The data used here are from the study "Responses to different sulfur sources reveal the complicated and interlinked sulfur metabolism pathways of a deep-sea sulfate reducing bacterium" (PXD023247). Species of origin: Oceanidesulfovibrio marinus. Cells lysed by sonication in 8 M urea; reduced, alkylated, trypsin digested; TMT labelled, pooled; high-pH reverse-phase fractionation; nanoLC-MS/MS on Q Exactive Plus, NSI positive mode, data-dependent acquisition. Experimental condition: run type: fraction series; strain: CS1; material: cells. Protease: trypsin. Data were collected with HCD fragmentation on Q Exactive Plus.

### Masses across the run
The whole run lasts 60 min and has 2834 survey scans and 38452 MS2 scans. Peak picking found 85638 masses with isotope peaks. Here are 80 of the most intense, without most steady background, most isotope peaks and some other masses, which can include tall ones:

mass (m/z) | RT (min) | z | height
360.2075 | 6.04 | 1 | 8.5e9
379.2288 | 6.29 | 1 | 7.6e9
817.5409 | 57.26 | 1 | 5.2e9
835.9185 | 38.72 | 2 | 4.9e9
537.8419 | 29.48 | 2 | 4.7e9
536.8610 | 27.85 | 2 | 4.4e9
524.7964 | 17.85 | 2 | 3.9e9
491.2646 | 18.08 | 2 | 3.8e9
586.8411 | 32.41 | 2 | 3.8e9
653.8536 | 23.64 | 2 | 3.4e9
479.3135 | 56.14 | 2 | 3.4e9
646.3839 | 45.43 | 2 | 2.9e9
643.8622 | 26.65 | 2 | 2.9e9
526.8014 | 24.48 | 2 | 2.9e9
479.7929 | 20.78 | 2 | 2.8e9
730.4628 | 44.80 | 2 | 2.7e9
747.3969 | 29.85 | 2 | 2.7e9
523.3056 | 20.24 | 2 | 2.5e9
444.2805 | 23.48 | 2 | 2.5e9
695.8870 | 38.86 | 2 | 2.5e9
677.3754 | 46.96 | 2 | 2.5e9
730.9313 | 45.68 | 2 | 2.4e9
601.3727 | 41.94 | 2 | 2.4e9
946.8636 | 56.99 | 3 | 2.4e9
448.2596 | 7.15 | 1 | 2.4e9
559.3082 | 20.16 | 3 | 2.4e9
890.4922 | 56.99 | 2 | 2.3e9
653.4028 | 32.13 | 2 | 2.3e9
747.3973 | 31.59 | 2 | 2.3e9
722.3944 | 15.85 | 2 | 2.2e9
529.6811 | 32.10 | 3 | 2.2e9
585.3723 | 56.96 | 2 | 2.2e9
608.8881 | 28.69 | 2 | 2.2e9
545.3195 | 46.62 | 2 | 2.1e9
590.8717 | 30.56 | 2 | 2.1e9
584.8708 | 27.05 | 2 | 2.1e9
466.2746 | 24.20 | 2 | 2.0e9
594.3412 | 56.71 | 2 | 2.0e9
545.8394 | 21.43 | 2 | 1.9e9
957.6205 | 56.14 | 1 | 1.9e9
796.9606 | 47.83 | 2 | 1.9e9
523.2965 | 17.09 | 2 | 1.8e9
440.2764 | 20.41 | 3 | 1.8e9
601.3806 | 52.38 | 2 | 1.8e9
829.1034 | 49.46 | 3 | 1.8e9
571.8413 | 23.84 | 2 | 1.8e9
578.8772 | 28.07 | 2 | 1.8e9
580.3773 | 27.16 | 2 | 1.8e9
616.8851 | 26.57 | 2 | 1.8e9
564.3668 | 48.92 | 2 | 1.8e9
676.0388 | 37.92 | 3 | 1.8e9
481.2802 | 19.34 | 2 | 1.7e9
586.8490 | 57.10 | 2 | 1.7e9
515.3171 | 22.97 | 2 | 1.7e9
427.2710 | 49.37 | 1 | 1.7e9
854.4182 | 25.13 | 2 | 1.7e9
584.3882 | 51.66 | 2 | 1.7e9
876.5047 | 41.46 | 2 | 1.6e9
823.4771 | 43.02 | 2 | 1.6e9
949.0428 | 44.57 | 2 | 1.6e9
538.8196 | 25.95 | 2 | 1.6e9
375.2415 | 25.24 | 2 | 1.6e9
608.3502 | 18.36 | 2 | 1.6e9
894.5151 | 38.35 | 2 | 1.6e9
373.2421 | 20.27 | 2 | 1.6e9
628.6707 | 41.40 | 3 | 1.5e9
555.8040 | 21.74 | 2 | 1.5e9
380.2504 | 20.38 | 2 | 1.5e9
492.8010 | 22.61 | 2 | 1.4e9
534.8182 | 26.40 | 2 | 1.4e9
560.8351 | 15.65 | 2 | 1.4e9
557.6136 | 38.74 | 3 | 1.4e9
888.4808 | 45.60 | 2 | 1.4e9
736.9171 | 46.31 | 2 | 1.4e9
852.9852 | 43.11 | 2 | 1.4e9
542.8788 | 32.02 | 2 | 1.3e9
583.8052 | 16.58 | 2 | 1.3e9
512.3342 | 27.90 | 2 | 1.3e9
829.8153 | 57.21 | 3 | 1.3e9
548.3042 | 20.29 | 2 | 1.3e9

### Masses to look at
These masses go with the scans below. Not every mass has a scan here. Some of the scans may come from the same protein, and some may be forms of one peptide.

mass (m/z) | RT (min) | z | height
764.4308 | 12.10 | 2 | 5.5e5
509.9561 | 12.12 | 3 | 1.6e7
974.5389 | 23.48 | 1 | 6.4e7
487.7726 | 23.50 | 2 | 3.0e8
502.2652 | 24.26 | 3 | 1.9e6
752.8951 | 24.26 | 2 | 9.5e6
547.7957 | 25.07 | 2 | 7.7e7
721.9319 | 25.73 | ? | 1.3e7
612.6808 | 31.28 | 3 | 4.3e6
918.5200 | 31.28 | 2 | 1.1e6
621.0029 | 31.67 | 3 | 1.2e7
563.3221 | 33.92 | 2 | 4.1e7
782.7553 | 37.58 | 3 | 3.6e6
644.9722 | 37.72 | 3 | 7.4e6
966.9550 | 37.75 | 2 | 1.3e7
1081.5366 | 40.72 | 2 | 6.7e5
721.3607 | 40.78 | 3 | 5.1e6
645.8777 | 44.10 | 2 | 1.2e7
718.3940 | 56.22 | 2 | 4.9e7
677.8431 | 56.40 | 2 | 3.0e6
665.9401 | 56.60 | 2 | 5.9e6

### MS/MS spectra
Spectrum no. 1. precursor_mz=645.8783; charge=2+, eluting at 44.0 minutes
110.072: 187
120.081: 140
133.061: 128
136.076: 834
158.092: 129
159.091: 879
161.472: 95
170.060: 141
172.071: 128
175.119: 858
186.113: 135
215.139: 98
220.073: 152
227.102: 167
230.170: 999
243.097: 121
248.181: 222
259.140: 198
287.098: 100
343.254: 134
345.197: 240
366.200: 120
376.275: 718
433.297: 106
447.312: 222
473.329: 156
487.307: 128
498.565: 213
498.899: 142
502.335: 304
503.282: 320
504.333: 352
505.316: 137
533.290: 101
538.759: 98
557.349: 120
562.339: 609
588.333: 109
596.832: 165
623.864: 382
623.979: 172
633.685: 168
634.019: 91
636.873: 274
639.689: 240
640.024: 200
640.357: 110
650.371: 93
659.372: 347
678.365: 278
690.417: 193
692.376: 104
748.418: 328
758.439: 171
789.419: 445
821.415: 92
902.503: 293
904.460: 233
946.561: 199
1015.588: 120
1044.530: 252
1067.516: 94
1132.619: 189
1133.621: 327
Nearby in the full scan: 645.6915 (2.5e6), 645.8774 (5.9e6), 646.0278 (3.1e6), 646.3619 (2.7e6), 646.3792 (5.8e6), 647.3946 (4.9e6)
Proposed sequence: [+229.1629]-DTLTELLTR (99%)
From: MarR family transcriptional regulator (DQK91_15515, A0A6P1ZE03)
Ions assigned:
- 158.092: y1-17
- 175.119: y1
- 230.170: whole tag
- 259.140: y2-17
- 345.197: b1
- 502.335: y4
- 636.873: prec-18(2+)
- 789.419: b5
- 902.503: b6
- 946.561: y8
- 1015.588: b7

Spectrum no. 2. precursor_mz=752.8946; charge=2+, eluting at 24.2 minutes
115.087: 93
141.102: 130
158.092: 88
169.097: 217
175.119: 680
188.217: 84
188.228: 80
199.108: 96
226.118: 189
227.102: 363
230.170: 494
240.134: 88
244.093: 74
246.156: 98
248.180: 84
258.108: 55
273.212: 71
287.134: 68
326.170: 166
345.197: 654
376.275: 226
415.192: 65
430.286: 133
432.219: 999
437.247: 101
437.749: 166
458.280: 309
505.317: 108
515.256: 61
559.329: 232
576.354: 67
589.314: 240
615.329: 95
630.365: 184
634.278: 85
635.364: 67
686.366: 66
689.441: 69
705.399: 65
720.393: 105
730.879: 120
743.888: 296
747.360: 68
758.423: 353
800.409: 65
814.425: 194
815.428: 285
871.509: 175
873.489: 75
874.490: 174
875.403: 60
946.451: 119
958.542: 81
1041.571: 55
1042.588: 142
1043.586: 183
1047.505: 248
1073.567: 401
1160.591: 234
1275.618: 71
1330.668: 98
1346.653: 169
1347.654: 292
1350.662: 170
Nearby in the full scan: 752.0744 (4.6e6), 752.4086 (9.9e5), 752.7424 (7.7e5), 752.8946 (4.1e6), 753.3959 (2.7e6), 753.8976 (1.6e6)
Proposed sequence: [+229.1629]-DITAQLSDQER (99%)
From: MarR family transcriptional regulator (DQK91_15515, A0A6P1ZE03)
Ions assigned:
- 158.092: y1-17
- 175.119: y1
- 230.170: whole tag
- 244.093: int DQ
- 258.108: int QE
- 287.134: y2-17
- 345.197: b1
- 415.192: y3-17
- 430.286: a2
- 432.219: y3
- 458.280: b2
- 515.256: y9-18(2+)
- 559.329: b3
- 630.365: b4
- 634.278: y5
- 743.888: prec-18(2+)
- 747.360: y6
- 758.423: b5
- 871.509: b6
- 946.451: y8
- 958.542: b7
- 1047.505: y9
- 1073.567: b8
- 1160.591: y10
- 1330.668: b10

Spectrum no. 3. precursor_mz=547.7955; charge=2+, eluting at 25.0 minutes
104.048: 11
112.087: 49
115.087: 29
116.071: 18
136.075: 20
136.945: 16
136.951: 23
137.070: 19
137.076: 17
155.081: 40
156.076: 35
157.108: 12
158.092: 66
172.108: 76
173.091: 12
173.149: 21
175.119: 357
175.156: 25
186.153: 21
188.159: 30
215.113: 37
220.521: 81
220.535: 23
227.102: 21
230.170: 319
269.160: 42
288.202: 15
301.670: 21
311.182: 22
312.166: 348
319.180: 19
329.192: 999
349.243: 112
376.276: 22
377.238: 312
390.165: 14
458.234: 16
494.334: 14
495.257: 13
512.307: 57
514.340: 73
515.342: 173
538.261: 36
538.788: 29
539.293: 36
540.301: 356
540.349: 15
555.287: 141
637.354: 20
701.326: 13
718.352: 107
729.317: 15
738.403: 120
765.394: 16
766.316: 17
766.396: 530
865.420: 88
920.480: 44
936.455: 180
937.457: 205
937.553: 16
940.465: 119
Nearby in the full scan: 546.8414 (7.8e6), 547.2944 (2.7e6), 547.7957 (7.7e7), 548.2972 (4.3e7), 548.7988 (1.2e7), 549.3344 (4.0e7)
Proposed sequence: [+229.1629]-FYPEPGR (99%)
From: ATP-dependent helicase (DQK91_13335, A0A6P1ZEV6)
Ions assigned:
- 112.087: imm. R-17
- 136.075: imm. Y
- 155.081: int PG
- 157.108: y1-18
- 158.092: y1-17
- 175.119: y1
- 215.113: y2-17
- 227.102: int PE
- 230.170: whole tag
- 311.182: y3-18
- 312.166: y3-17
- 329.192: y3
- 349.243: a1
- 377.238: b1
- 390.165: int YPE
- 458.234: y4
- 512.307: a2
- 538.261: y5-17
- 538.788: prec-18(2+)
- 539.293: prec-18(2+) M+1
- 540.301: b2
- 555.287: y5
- 637.354: b3
- 701.326: y6-17
- 718.352: y6
- 738.403: a4
- 766.396: b4

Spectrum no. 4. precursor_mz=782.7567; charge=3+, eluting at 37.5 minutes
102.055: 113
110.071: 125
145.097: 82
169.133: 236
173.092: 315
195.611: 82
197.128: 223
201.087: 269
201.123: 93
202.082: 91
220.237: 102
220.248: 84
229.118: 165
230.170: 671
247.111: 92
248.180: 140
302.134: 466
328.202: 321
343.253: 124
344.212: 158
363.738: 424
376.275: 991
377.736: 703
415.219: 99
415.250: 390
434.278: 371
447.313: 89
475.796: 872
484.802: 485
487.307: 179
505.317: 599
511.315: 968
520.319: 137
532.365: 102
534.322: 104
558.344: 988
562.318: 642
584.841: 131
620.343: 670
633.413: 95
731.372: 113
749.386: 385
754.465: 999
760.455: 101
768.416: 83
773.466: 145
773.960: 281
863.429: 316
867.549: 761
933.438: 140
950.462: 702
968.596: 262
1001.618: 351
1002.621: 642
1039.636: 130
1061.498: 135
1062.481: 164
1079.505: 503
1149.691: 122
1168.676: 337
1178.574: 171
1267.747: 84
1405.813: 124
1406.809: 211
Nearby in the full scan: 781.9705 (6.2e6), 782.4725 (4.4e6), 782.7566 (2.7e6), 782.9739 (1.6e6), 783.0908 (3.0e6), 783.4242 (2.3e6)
Proposed sequence: [+229.1629]-LSQPVITAEVESNEDEK[+229.1629] (99%)
From: ATP-dependent helicase (DQK91_13335, A0A6P1ZEV6)
Ions assigned:
- 102.055: imm. E
- 145.097: int TA-28
- 169.133: int PV-28
- 173.092: int TA
- 197.128: int PV
- 201.087: int AE
- 201.123: int EV-28
- 202.082: int SN
- 229.118: int EV
- 230.170: whole tag
- 302.134: int TAE
- 343.253: b1
- 376.275: y1
- 415.219: int ITAE
- 487.307: y2-18
- 505.317: y2
- 558.344: b3
- 620.343: y3
- 731.372: y4-18
- 749.386: y4
- 754.465: b5
- 863.429: y5
- 867.549: b6
- 933.438: y6-17
- 950.462: y6
- 968.596: b7
- 1039.636: b8
- 1061.498: y7-18
- 1062.481: y7-17
- 1079.505: y7
- 1168.676: b9
- 1178.574: y8
- 1267.747: b10
Apparently also in the isolation window: [+229.1629]-NAFPGTITGVK[+229.1629], 2+, precursor 781.97. Ions: b2 415.250, y3 532.365, b3 562.318, y4 633.413, y8 1001.618

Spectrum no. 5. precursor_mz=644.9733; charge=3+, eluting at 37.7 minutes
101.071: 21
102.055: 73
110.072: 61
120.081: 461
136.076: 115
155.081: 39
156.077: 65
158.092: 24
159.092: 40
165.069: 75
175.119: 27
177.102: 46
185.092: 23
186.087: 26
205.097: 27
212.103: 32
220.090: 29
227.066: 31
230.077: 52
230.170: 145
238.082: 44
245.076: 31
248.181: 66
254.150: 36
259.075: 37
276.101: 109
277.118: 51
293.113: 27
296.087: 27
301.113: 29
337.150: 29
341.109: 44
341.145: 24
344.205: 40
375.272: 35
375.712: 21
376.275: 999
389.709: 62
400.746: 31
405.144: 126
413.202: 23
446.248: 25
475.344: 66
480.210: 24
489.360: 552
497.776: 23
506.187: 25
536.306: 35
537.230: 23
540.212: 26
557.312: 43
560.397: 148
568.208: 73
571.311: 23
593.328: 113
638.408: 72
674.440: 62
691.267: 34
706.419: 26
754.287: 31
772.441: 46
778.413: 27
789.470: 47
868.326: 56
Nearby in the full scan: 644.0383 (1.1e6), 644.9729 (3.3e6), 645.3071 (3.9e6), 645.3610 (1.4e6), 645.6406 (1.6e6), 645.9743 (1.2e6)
Proposed sequence: M[+15.9949]QEYWGGFEDNAIK[+229.1629] (99%)
From: BMP family ABC transporter substrate-binding protein (E8L03_18100, A0ABX6NJ83)
Ions assigned:
- 101.071: imm. Q
- 102.055: imm. E
- 120.081: imm. F
- 136.076: imm. Y
- 158.092: int NA-28
- 159.092: imm. W
- 177.102: int GF-28
- 186.087: int NA
- 205.097: int GF
- 212.103: b2-64
- 227.066: int ED-18
- 230.077: int DN
- 230.170: whole tag
- 245.076: int ED
- 259.075: b2-17
- 276.101: b2
- 277.118: int FE
- 293.113: int EY
- 301.113: int DNA
- 341.145: b3-64
- 376.275: y1
- 405.144: b3
- 489.360: y2
- 506.187: int FEDN
- 540.212: a4
- 560.397: y3
- 568.208: b4
- 674.440: y4
- 754.287: b5
- 772.441: y5-17
- 789.470: y5
- 868.326: b7

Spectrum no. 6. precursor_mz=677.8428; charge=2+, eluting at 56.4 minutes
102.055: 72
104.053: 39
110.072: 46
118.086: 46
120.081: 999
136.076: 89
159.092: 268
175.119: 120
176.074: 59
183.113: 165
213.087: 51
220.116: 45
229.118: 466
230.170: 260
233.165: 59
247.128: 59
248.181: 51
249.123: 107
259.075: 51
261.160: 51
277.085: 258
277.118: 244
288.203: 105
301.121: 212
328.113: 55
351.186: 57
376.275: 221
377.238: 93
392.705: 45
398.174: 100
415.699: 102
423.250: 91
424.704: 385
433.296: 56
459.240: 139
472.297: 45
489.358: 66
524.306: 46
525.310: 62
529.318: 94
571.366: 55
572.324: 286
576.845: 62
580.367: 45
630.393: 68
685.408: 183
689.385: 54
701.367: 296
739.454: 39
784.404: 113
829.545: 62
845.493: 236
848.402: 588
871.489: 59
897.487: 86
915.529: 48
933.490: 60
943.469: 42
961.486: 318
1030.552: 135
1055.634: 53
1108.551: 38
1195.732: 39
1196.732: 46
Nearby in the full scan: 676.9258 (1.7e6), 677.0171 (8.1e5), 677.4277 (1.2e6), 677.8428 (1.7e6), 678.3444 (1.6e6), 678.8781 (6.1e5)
Proposed sequence: [+229.1629]-NDLEM[+15.9949]LFEV (99%)
From: ATP-dependent helicase (DQK91_13335, A0A6P1ZEV6)
Ions assigned:
- 102.055: imm. E
- 104.053: imm. M
- 118.086: y1
- 120.081: imm. F
- 229.118: y2-18
- 230.170: whole tag
- 247.128: y2
- 459.240: b2
- 572.324: b3
- 701.367: b4
- 784.404: b5-64
- 848.402: b5
- 897.487: b6-64
- 933.490: a6
- 943.469: b6-18
- 961.486: b6
- 1108.551: b7

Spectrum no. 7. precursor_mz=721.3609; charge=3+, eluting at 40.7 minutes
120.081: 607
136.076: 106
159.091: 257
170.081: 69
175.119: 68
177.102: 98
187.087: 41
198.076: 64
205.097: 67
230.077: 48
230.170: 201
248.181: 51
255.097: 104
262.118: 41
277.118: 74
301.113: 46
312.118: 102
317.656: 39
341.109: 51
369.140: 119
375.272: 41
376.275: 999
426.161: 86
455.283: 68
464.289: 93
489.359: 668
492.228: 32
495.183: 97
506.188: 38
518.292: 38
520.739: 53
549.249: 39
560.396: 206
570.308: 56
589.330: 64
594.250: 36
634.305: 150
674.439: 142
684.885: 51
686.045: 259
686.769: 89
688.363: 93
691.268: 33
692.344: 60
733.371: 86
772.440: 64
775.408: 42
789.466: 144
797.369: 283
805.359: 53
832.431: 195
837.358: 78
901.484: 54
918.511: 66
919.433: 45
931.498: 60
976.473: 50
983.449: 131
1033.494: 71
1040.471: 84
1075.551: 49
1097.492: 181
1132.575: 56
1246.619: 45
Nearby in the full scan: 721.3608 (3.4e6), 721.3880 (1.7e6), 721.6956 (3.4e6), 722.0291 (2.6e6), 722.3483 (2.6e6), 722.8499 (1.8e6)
Against scan 5, this peptide measures about 229.16 Da heavier. The peaks in common include that scan's y1, y2, y3, y4 and y5. Moved by the same mass: that scan's b3 to 634.305, b4 to 797.369, b5 to 983.449, b7 to 1097.492.
Proposed sequence: [+229.1629]-M[+15.9949]QEYWGGFEDNAIK[+229.1629] (99%)
From: BMP family ABC transporter substrate-binding protein (E8L03_18100, A0ABX6NJ83)
Ions assigned:
- 120.081: imm. F
- 136.076: imm. Y
- 159.091: imm. W
- 177.102: int GF-28
- 205.097: int GF
- 230.077: int DN
- 230.170: whole tag
- 262.118: int GGF
- 277.118: int FE
- 301.113: int DNA
- 376.275: y1
- 489.359: y2
- 506.188: int FEDN
- 560.396: y3
- 570.308: b3-64
- 634.305: b3
- 674.439: y4
- 733.371: b4-64
- 772.440: y5-17
- 789.466: y5
- 797.369: b4
- 901.484: y6-17
- 918.511: y6
- 976.473: b6-64
- 983.449: b5
- 1033.494: b7-64
- 1040.471: b6
- 1097.492: b7

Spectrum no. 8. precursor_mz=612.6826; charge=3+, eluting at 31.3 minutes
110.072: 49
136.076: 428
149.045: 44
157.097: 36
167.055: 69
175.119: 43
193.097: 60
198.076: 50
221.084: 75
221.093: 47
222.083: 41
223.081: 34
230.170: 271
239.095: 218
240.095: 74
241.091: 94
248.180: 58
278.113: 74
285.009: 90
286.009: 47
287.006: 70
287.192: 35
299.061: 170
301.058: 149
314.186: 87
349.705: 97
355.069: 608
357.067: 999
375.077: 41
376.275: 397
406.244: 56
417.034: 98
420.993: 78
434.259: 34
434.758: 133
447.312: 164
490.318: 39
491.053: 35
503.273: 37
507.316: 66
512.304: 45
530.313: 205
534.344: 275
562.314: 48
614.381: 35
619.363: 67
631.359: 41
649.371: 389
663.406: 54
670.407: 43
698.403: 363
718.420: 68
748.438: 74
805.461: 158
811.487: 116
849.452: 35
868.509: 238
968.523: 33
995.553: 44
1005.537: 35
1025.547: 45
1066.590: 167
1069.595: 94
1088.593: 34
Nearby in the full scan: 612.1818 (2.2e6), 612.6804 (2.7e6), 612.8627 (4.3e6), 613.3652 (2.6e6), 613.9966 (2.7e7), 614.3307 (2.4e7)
Proposed sequence: [+229.1629]-AAGTPAIGYGVDSAK[+229.1629] (99%)
From: BMP family ABC transporter substrate-binding protein (E8L03_18100, A0ABX6NJ83)
Ions assigned:
- 136.076: imm. Y
- 230.170: whole tag
- 278.113: int GYG
- 376.275: y1
- 447.312: y2
- 512.304: b4-18
- 530.313: b4
- 534.344: y3
- 631.359: y4-18
- 649.371: y4
- 670.407: a6
- 698.403: b6
- 748.438: y5
- 805.461: y6
- 811.487: b7
- 868.509: b8
- 968.523: y7
- 1025.547: y8
- 1088.593: b10

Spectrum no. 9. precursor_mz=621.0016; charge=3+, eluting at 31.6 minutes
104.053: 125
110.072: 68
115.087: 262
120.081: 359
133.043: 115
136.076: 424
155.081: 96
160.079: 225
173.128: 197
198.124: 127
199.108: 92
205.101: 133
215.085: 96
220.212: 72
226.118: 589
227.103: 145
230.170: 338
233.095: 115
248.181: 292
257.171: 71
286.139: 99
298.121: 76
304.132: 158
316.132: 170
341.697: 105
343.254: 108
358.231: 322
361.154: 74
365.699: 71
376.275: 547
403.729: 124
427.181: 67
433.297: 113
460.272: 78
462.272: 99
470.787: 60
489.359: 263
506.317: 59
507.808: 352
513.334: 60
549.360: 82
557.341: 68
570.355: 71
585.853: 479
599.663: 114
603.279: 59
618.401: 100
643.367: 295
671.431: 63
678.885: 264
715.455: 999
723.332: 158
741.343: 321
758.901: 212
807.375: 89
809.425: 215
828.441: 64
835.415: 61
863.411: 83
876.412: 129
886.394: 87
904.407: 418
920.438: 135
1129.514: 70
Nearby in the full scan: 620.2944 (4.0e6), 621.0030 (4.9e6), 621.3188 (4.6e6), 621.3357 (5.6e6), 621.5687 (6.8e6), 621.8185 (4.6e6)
Proposed sequence: [+229.1629]-DM[+15.9949]VTDIIEEGHK[+229.1629] (90%)
From: ATP-dependent helicase (DQK91_13335, A0A6P1ZEV6)
Ions assigned:
- 104.053: imm. M
- 110.072: imm. H
- 230.170: whole tag
- 257.171: y2(2+)
- 376.275: y1
- 513.334: y2
- 570.355: y3
- 599.663: prec-64(3+)
- 758.901: y11(2+)
- 807.375: b5
- 828.441: y5

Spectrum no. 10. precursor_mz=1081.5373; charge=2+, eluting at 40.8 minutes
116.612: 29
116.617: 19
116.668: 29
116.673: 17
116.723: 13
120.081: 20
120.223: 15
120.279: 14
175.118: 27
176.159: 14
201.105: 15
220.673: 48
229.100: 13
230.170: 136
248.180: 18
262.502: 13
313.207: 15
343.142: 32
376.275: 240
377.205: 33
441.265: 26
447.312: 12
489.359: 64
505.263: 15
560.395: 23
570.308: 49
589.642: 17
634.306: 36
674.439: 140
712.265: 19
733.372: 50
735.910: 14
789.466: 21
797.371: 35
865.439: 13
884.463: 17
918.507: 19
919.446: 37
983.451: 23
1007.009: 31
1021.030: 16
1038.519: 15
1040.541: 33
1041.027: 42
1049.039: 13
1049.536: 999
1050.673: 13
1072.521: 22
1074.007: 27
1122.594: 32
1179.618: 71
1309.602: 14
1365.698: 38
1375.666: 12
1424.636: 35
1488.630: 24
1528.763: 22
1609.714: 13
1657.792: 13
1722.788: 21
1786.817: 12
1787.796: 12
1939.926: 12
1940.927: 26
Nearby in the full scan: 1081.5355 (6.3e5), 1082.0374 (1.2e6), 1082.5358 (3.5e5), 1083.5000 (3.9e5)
The same neutral mass as scan 7, at another charge and at about the same time. Recurring here: scan 7's b4, b5, y1, y2, y3, y4, y5 and y6.
Proposed sequence: [+229.1629]-M[+15.9949]QEYWGGFEDNAIK[+229.1629] (99%)
From: BMP family ABC transporter substrate-binding protein (E8L03_18100, A0ABX6NJ83)
Ions assigned:
- 120.081: imm. F
- 230.170: whole tag
- 376.275: y1
- 377.205: b1
- 441.265: b2-64
- 489.359: y2
- 505.263: b2
- 560.395: y3
- 570.308: b3-64
- 634.306: b3
- 674.439: y4
- 733.372: b4-64
- 789.466: y5
- 797.371: b4
- 918.507: y6
- 919.446: b5-64
- 983.451: b5
- 1049.536: prec-64(2+)
- 1072.521: prec-18(2+)
- 1122.594: y8
- 1179.618: y9
- 1309.602: b9-64
- 1365.698: y10
- 1424.636: b10-64
- 1488.630: b10
- 1528.763: y11
- 1609.714: b12-64
- 1657.792: y12
- 1722.788: b13-64

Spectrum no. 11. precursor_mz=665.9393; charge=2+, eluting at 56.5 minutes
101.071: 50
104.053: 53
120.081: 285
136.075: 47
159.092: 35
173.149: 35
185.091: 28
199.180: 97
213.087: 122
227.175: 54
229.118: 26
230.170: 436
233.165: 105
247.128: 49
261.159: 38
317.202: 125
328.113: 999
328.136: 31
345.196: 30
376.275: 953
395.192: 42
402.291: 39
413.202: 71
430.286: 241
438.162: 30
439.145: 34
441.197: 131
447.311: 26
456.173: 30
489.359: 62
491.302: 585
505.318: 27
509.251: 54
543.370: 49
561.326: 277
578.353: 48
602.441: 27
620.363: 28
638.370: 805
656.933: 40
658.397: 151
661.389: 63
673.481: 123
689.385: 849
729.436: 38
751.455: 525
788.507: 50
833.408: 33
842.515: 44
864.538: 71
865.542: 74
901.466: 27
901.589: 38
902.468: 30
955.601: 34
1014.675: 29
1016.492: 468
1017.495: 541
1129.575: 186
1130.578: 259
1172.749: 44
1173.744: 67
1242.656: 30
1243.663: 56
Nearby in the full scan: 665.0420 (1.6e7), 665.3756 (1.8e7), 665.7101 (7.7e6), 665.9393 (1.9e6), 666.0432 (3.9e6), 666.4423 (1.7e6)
Proposed sequence: [+229.1629]-SILDALLK[+229.1629] (99%)
From: ATP-dependent helicase (DQK91_13335, A0A6P1ZEV6)
Ions assigned:
- 230.170: whole tag
- 317.202: b1
- 376.275: y1
- 402.291: a2
- 430.286: b2
- 489.359: y2
- 543.370: b3
- 602.441: y3
- 656.933: prec-18(2+)
- 658.397: b4
- 673.481: y4
- 729.436: b5
- 788.507: y5
- 842.515: b6
- 901.589: y6
- 955.601: b7
- 1014.675: y7

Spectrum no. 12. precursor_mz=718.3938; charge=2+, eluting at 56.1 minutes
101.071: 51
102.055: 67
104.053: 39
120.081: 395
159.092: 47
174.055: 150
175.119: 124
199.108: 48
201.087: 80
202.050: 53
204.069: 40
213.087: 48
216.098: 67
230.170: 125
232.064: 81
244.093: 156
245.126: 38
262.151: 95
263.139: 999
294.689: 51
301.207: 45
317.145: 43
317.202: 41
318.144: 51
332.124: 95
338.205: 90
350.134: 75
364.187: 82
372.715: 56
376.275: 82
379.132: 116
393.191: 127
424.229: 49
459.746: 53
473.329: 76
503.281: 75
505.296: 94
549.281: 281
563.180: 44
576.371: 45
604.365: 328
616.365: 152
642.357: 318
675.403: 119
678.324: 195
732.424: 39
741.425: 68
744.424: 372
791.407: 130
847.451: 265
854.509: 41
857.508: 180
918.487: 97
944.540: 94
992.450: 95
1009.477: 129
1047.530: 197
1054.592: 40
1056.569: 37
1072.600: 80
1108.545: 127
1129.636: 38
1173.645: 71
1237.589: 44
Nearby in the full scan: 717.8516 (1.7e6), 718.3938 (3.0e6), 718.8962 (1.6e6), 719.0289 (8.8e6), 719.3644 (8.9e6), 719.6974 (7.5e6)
Proposed sequence: [+229.1629]-SWLQISQTPF (99%)
From: ATP-dependent helicase (DQK91_13335, A0A6P1ZEV6)
Ions assigned:
- 101.071: imm. Q
- 120.081: imm. F
- 159.092: imm. W
- 230.170: whole tag
- 263.139: y2
- 317.145: int SQT
- 317.202: b1
- 364.187: y3
- 503.281: b2
- 616.365: b3
- 744.424: b4
- 857.508: b5
- 944.540: b6
- 1054.592: b7-18
- 1072.600: b7
- 1173.645: b8

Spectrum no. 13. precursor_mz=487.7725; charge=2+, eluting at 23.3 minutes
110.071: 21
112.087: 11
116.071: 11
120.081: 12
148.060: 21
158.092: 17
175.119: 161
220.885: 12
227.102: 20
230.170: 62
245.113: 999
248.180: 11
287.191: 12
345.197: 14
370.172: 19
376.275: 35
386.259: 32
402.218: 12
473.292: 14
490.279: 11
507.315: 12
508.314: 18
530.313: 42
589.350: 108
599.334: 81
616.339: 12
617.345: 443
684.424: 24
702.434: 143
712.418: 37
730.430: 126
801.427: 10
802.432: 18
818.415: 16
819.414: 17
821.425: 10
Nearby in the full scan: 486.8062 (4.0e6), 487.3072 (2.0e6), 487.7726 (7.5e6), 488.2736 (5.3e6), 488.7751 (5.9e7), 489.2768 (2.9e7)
Proposed sequence: [+229.1629]-GVSGSIPE (95%)
From: BMP family ABC transporter substrate-binding protein (E8L03_18100, A0ABX6NJ83)
Ions assigned:
- 148.060: y1
- 227.102: y2-18
- 230.170: whole tag
- 245.113: y2
- 287.191: b1
- 386.259: b2
- 473.292: b3
- 530.313: b4
- 589.350: a5
- 599.334: b5-18
- 617.345: b5
- 702.434: a6
- 712.418: b6-18
- 730.430: b6

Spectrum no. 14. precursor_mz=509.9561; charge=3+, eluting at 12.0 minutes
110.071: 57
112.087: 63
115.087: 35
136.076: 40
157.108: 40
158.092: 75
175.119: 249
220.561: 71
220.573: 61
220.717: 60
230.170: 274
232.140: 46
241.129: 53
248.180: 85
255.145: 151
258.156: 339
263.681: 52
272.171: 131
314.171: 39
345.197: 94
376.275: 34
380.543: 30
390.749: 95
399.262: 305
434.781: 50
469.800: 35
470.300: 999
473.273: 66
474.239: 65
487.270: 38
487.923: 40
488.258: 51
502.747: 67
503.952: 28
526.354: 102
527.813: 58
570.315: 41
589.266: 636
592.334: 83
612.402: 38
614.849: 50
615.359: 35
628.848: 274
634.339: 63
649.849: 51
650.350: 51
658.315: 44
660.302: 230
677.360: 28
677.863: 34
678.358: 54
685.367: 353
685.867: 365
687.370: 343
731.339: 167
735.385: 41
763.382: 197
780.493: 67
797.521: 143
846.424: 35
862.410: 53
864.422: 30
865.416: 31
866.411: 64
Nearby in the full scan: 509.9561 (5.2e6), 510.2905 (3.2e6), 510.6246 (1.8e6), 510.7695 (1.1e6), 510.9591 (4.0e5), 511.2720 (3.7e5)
Proposed sequence: [+229.1629]-DEDAAPAK[+229.1629]PR (99%)
From: ATP-dependent helicase (DQK91_13335, A0A6P1ZEV6)
Ions assigned:
- 112.087: imm. R-17
- 157.108: y1-18
- 158.092: y1-17
- 175.119: y1
- 230.170: whole tag
- 255.145: y2-17
- 272.171: y2
- 345.197: b1
- 390.749: y5-17(2+)
- 399.262: y5(2+)
- 434.781: y6(2+)
- 470.300: y7(2+)
- 474.239: b2
- 503.952: prec-18(3+)
- 526.354: int PAK[+229.1629]
- 527.813: y8(2+)
- 589.266: b3
- 592.334: y9(2+)
- 612.402: y3-17
- 628.848: b8(2+)
- 660.302: b4
- 731.339: b5
- 780.493: y5-17
- 797.521: y5

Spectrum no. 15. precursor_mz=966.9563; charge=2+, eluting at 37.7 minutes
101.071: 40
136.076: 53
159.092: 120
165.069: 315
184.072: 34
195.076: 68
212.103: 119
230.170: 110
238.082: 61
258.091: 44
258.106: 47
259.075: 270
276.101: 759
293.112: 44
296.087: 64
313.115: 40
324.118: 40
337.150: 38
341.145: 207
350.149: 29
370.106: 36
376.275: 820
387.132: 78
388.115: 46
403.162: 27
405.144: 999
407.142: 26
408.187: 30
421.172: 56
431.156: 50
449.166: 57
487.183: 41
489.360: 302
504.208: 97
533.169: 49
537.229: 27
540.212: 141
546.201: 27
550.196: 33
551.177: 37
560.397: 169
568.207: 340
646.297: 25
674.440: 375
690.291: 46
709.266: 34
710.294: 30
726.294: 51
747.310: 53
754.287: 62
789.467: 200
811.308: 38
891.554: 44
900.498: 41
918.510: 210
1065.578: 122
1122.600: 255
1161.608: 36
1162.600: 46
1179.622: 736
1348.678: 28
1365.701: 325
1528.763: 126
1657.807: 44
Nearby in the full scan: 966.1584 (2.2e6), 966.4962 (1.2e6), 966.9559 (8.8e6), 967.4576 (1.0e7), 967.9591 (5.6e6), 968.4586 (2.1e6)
Same neutral mass as scan 5, at another charge and at about the same time. Recurring here: that scan's b3, b4, b5, y1, y2, y3, y4 and y5.
Proposed sequence: M[+15.9949]QEYWGGFEDNAIK[+229.1629] (99%)
From: BMP family ABC transporter substrate-binding protein (E8L03_18100, A0ABX6NJ83)
Ions assigned:
- 101.071: imm. Q
- 136.076: imm. Y
- 159.092: imm. W
- 212.103: b2-64
- 230.170: whole tag
- 258.091: b2-18
- 258.106: int QE
- 259.075: b2-17
- 276.101: b2
- 293.112: int EY
- 341.145: b3-64
- 350.149: int YW
- 376.275: y1
- 387.132: b3-18
- 388.115: b3-17
- 403.162: int QEY-18
- 405.144: b3
- 421.172: int QEY
- 449.166: int GFED
- 489.360: y2
- 504.208: b4-64
- 540.212: a4
- 550.196: b4-18
- 551.177: b4-17
- 560.397: y3
- 568.207: b4
- 674.440: y4
- 690.291: b5-64
- 726.294: a5
- 747.310: b6-64
- 754.287: b5
- 789.467: y5
- 811.308: b6
- 900.498: y6-18
- 918.510: y6
- 1065.578: y7
- 1122.600: y8
- 1161.608: y9-18
- 1162.600: y9-17
- 1179.622: y9
- 1348.678: y10-17
- 1365.701: y10
- 1528.763: y11
- 1657.807: y12

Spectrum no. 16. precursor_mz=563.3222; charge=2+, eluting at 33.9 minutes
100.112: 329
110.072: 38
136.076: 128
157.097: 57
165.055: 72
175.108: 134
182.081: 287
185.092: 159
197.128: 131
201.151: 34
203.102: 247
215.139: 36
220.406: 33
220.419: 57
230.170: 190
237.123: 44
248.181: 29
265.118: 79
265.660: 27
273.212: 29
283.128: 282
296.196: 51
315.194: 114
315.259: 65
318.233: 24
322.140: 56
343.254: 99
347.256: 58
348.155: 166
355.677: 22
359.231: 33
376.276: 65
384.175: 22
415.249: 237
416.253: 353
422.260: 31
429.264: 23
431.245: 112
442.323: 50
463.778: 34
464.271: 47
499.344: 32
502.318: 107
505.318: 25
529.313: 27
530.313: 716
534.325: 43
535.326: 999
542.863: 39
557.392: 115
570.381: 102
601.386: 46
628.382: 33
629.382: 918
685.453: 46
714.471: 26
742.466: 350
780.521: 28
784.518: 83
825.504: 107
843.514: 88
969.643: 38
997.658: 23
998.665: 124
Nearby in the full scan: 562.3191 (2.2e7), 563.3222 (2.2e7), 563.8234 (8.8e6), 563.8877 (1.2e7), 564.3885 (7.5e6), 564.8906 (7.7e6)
Proposed sequence: [+229.1629]-SNVVITTY (99%)
From: ATP-dependent helicase (DQK91_13335, A0A6P1ZEV6)
Ions assigned:
- 136.076: imm. Y
- 182.081: y1
- 230.170: whole tag
- 265.118: y2-18
- 283.128: y2
- 384.175: y3
- 431.245: b2
- 502.318: a3
- 530.313: b3
- 601.386: a4
- 629.382: b4
- 714.471: a5
- 742.466: b5
- 825.504: b6-18
- 843.514: b6

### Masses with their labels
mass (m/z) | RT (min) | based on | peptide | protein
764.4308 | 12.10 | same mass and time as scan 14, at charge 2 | [+229.1629]-DEDAAPAK[+229.1629]PR | ATP-dependent helicase (A0A6P1ZEV6)
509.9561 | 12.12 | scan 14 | [+229.1629]-DEDAAPAK[+229.1629]PR | ATP-dependent helicase (A0A6P1ZEV6)
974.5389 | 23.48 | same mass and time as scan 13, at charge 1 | [+229.1629]-GVSGSIPE | BMP family ABC transporter substrate-binding protein (A0ABX6NJ83)
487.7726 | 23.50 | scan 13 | [+229.1629]-GVSGSIPE | BMP family ABC transporter substrate-binding protein (A0ABX6NJ83)
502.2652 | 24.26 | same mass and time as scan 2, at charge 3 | [+229.1629]-DITAQLSDQER | MarR family transcriptional regulator (A0A6P1ZE03)
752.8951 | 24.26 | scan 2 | [+229.1629]-DITAQLSDQER | MarR family transcriptional regulator (A0A6P1ZE03)
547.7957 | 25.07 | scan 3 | [+229.1629]-FYPEPGR | ATP-dependent helicase (A0A6P1ZEV6)
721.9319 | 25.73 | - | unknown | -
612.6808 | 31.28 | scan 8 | [+229.1629]-AAGTPAIGYGVDSAK[+229.1629] | BMP family ABC transporter substrate-binding protein (A0ABX6NJ83)
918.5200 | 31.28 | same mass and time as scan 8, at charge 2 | [+229.1629]-AAGTPAIGYGVDSAK[+229.1629] | BMP family ABC transporter substrate-binding protein (A0ABX6NJ83)
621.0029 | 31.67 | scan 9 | [+229.1629]-DM[+15.9949]VTDIIEEGHK[+229.1629] | ATP-dependent helicase (A0A6P1ZEV6)
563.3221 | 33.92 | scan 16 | [+229.1629]-SNVVITTY | ATP-dependent helicase (A0A6P1ZEV6)
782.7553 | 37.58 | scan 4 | [+229.1629]-LSQPVITAEVESNEDEK[+229.1629] | ATP-dependent helicase (A0A6P1ZEV6)
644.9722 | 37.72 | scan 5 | M[+15.9949]QEYWGGFEDNAIK[+229.1629] | BMP family ABC transporter substrate-binding protein (A0ABX6NJ83)
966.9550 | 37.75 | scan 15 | M[+15.9949]QEYWGGFEDNAIK[+229.1629] | BMP family ABC transporter substrate-binding protein (A0ABX6NJ83)
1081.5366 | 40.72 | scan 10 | [+229.1629]-M[+15.9949]QEYWGGFEDNAIK[+229.1629] | BMP family ABC transporter substrate-binding protein (A0ABX6NJ83)
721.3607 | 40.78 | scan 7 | [+229.1629]-M[+15.9949]QEYWGGFEDNAIK[+229.1629] | BMP family ABC transporter substrate-binding protein (A0ABX6NJ83)
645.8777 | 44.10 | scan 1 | [+229.1629]-DTLTELLTR | MarR family transcriptional regulator (A0A6P1ZE03)
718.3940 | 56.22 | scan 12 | [+229.1629]-SWLQISQTPF | ATP-dependent helicase (A0A6P1ZEV6)
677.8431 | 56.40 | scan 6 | [+229.1629]-NDLEM[+15.9949]LFEV | ATP-dependent helicase (A0A6P1ZEV6)
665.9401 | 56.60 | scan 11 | [+229.1629]-SILDALLK[+229.1629] | ATP-dependent helicase (A0A6P1ZEV6)

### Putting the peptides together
- Scans 1 and 2: 2 peptides of MarR family transcriptional regulator (DQK91_15515, A0A6P1ZE03). These scans cover residues 84-103 of its 108 residues.
- Scans 3, 4, 6, 9, 11, 12, 14 and 16: 8 peptides of ATP-dependent helicase (DQK91_13335, A0A6P1ZEV6). These scans cover residues 109-118, 146-152, 473-489, 701-708, 871-878, 910-921, 937-946 and 1061-1069 of its 1069 residues.
- Scans 5, 7, 8, 10, 13 and 15: 3 peptides of BMP family ABC transporter substrate-binding protein (E8L03_18100, A0ABX6NJ83). These scans cover residues 240-254, 286-299 and 363-370 of its 370 residues.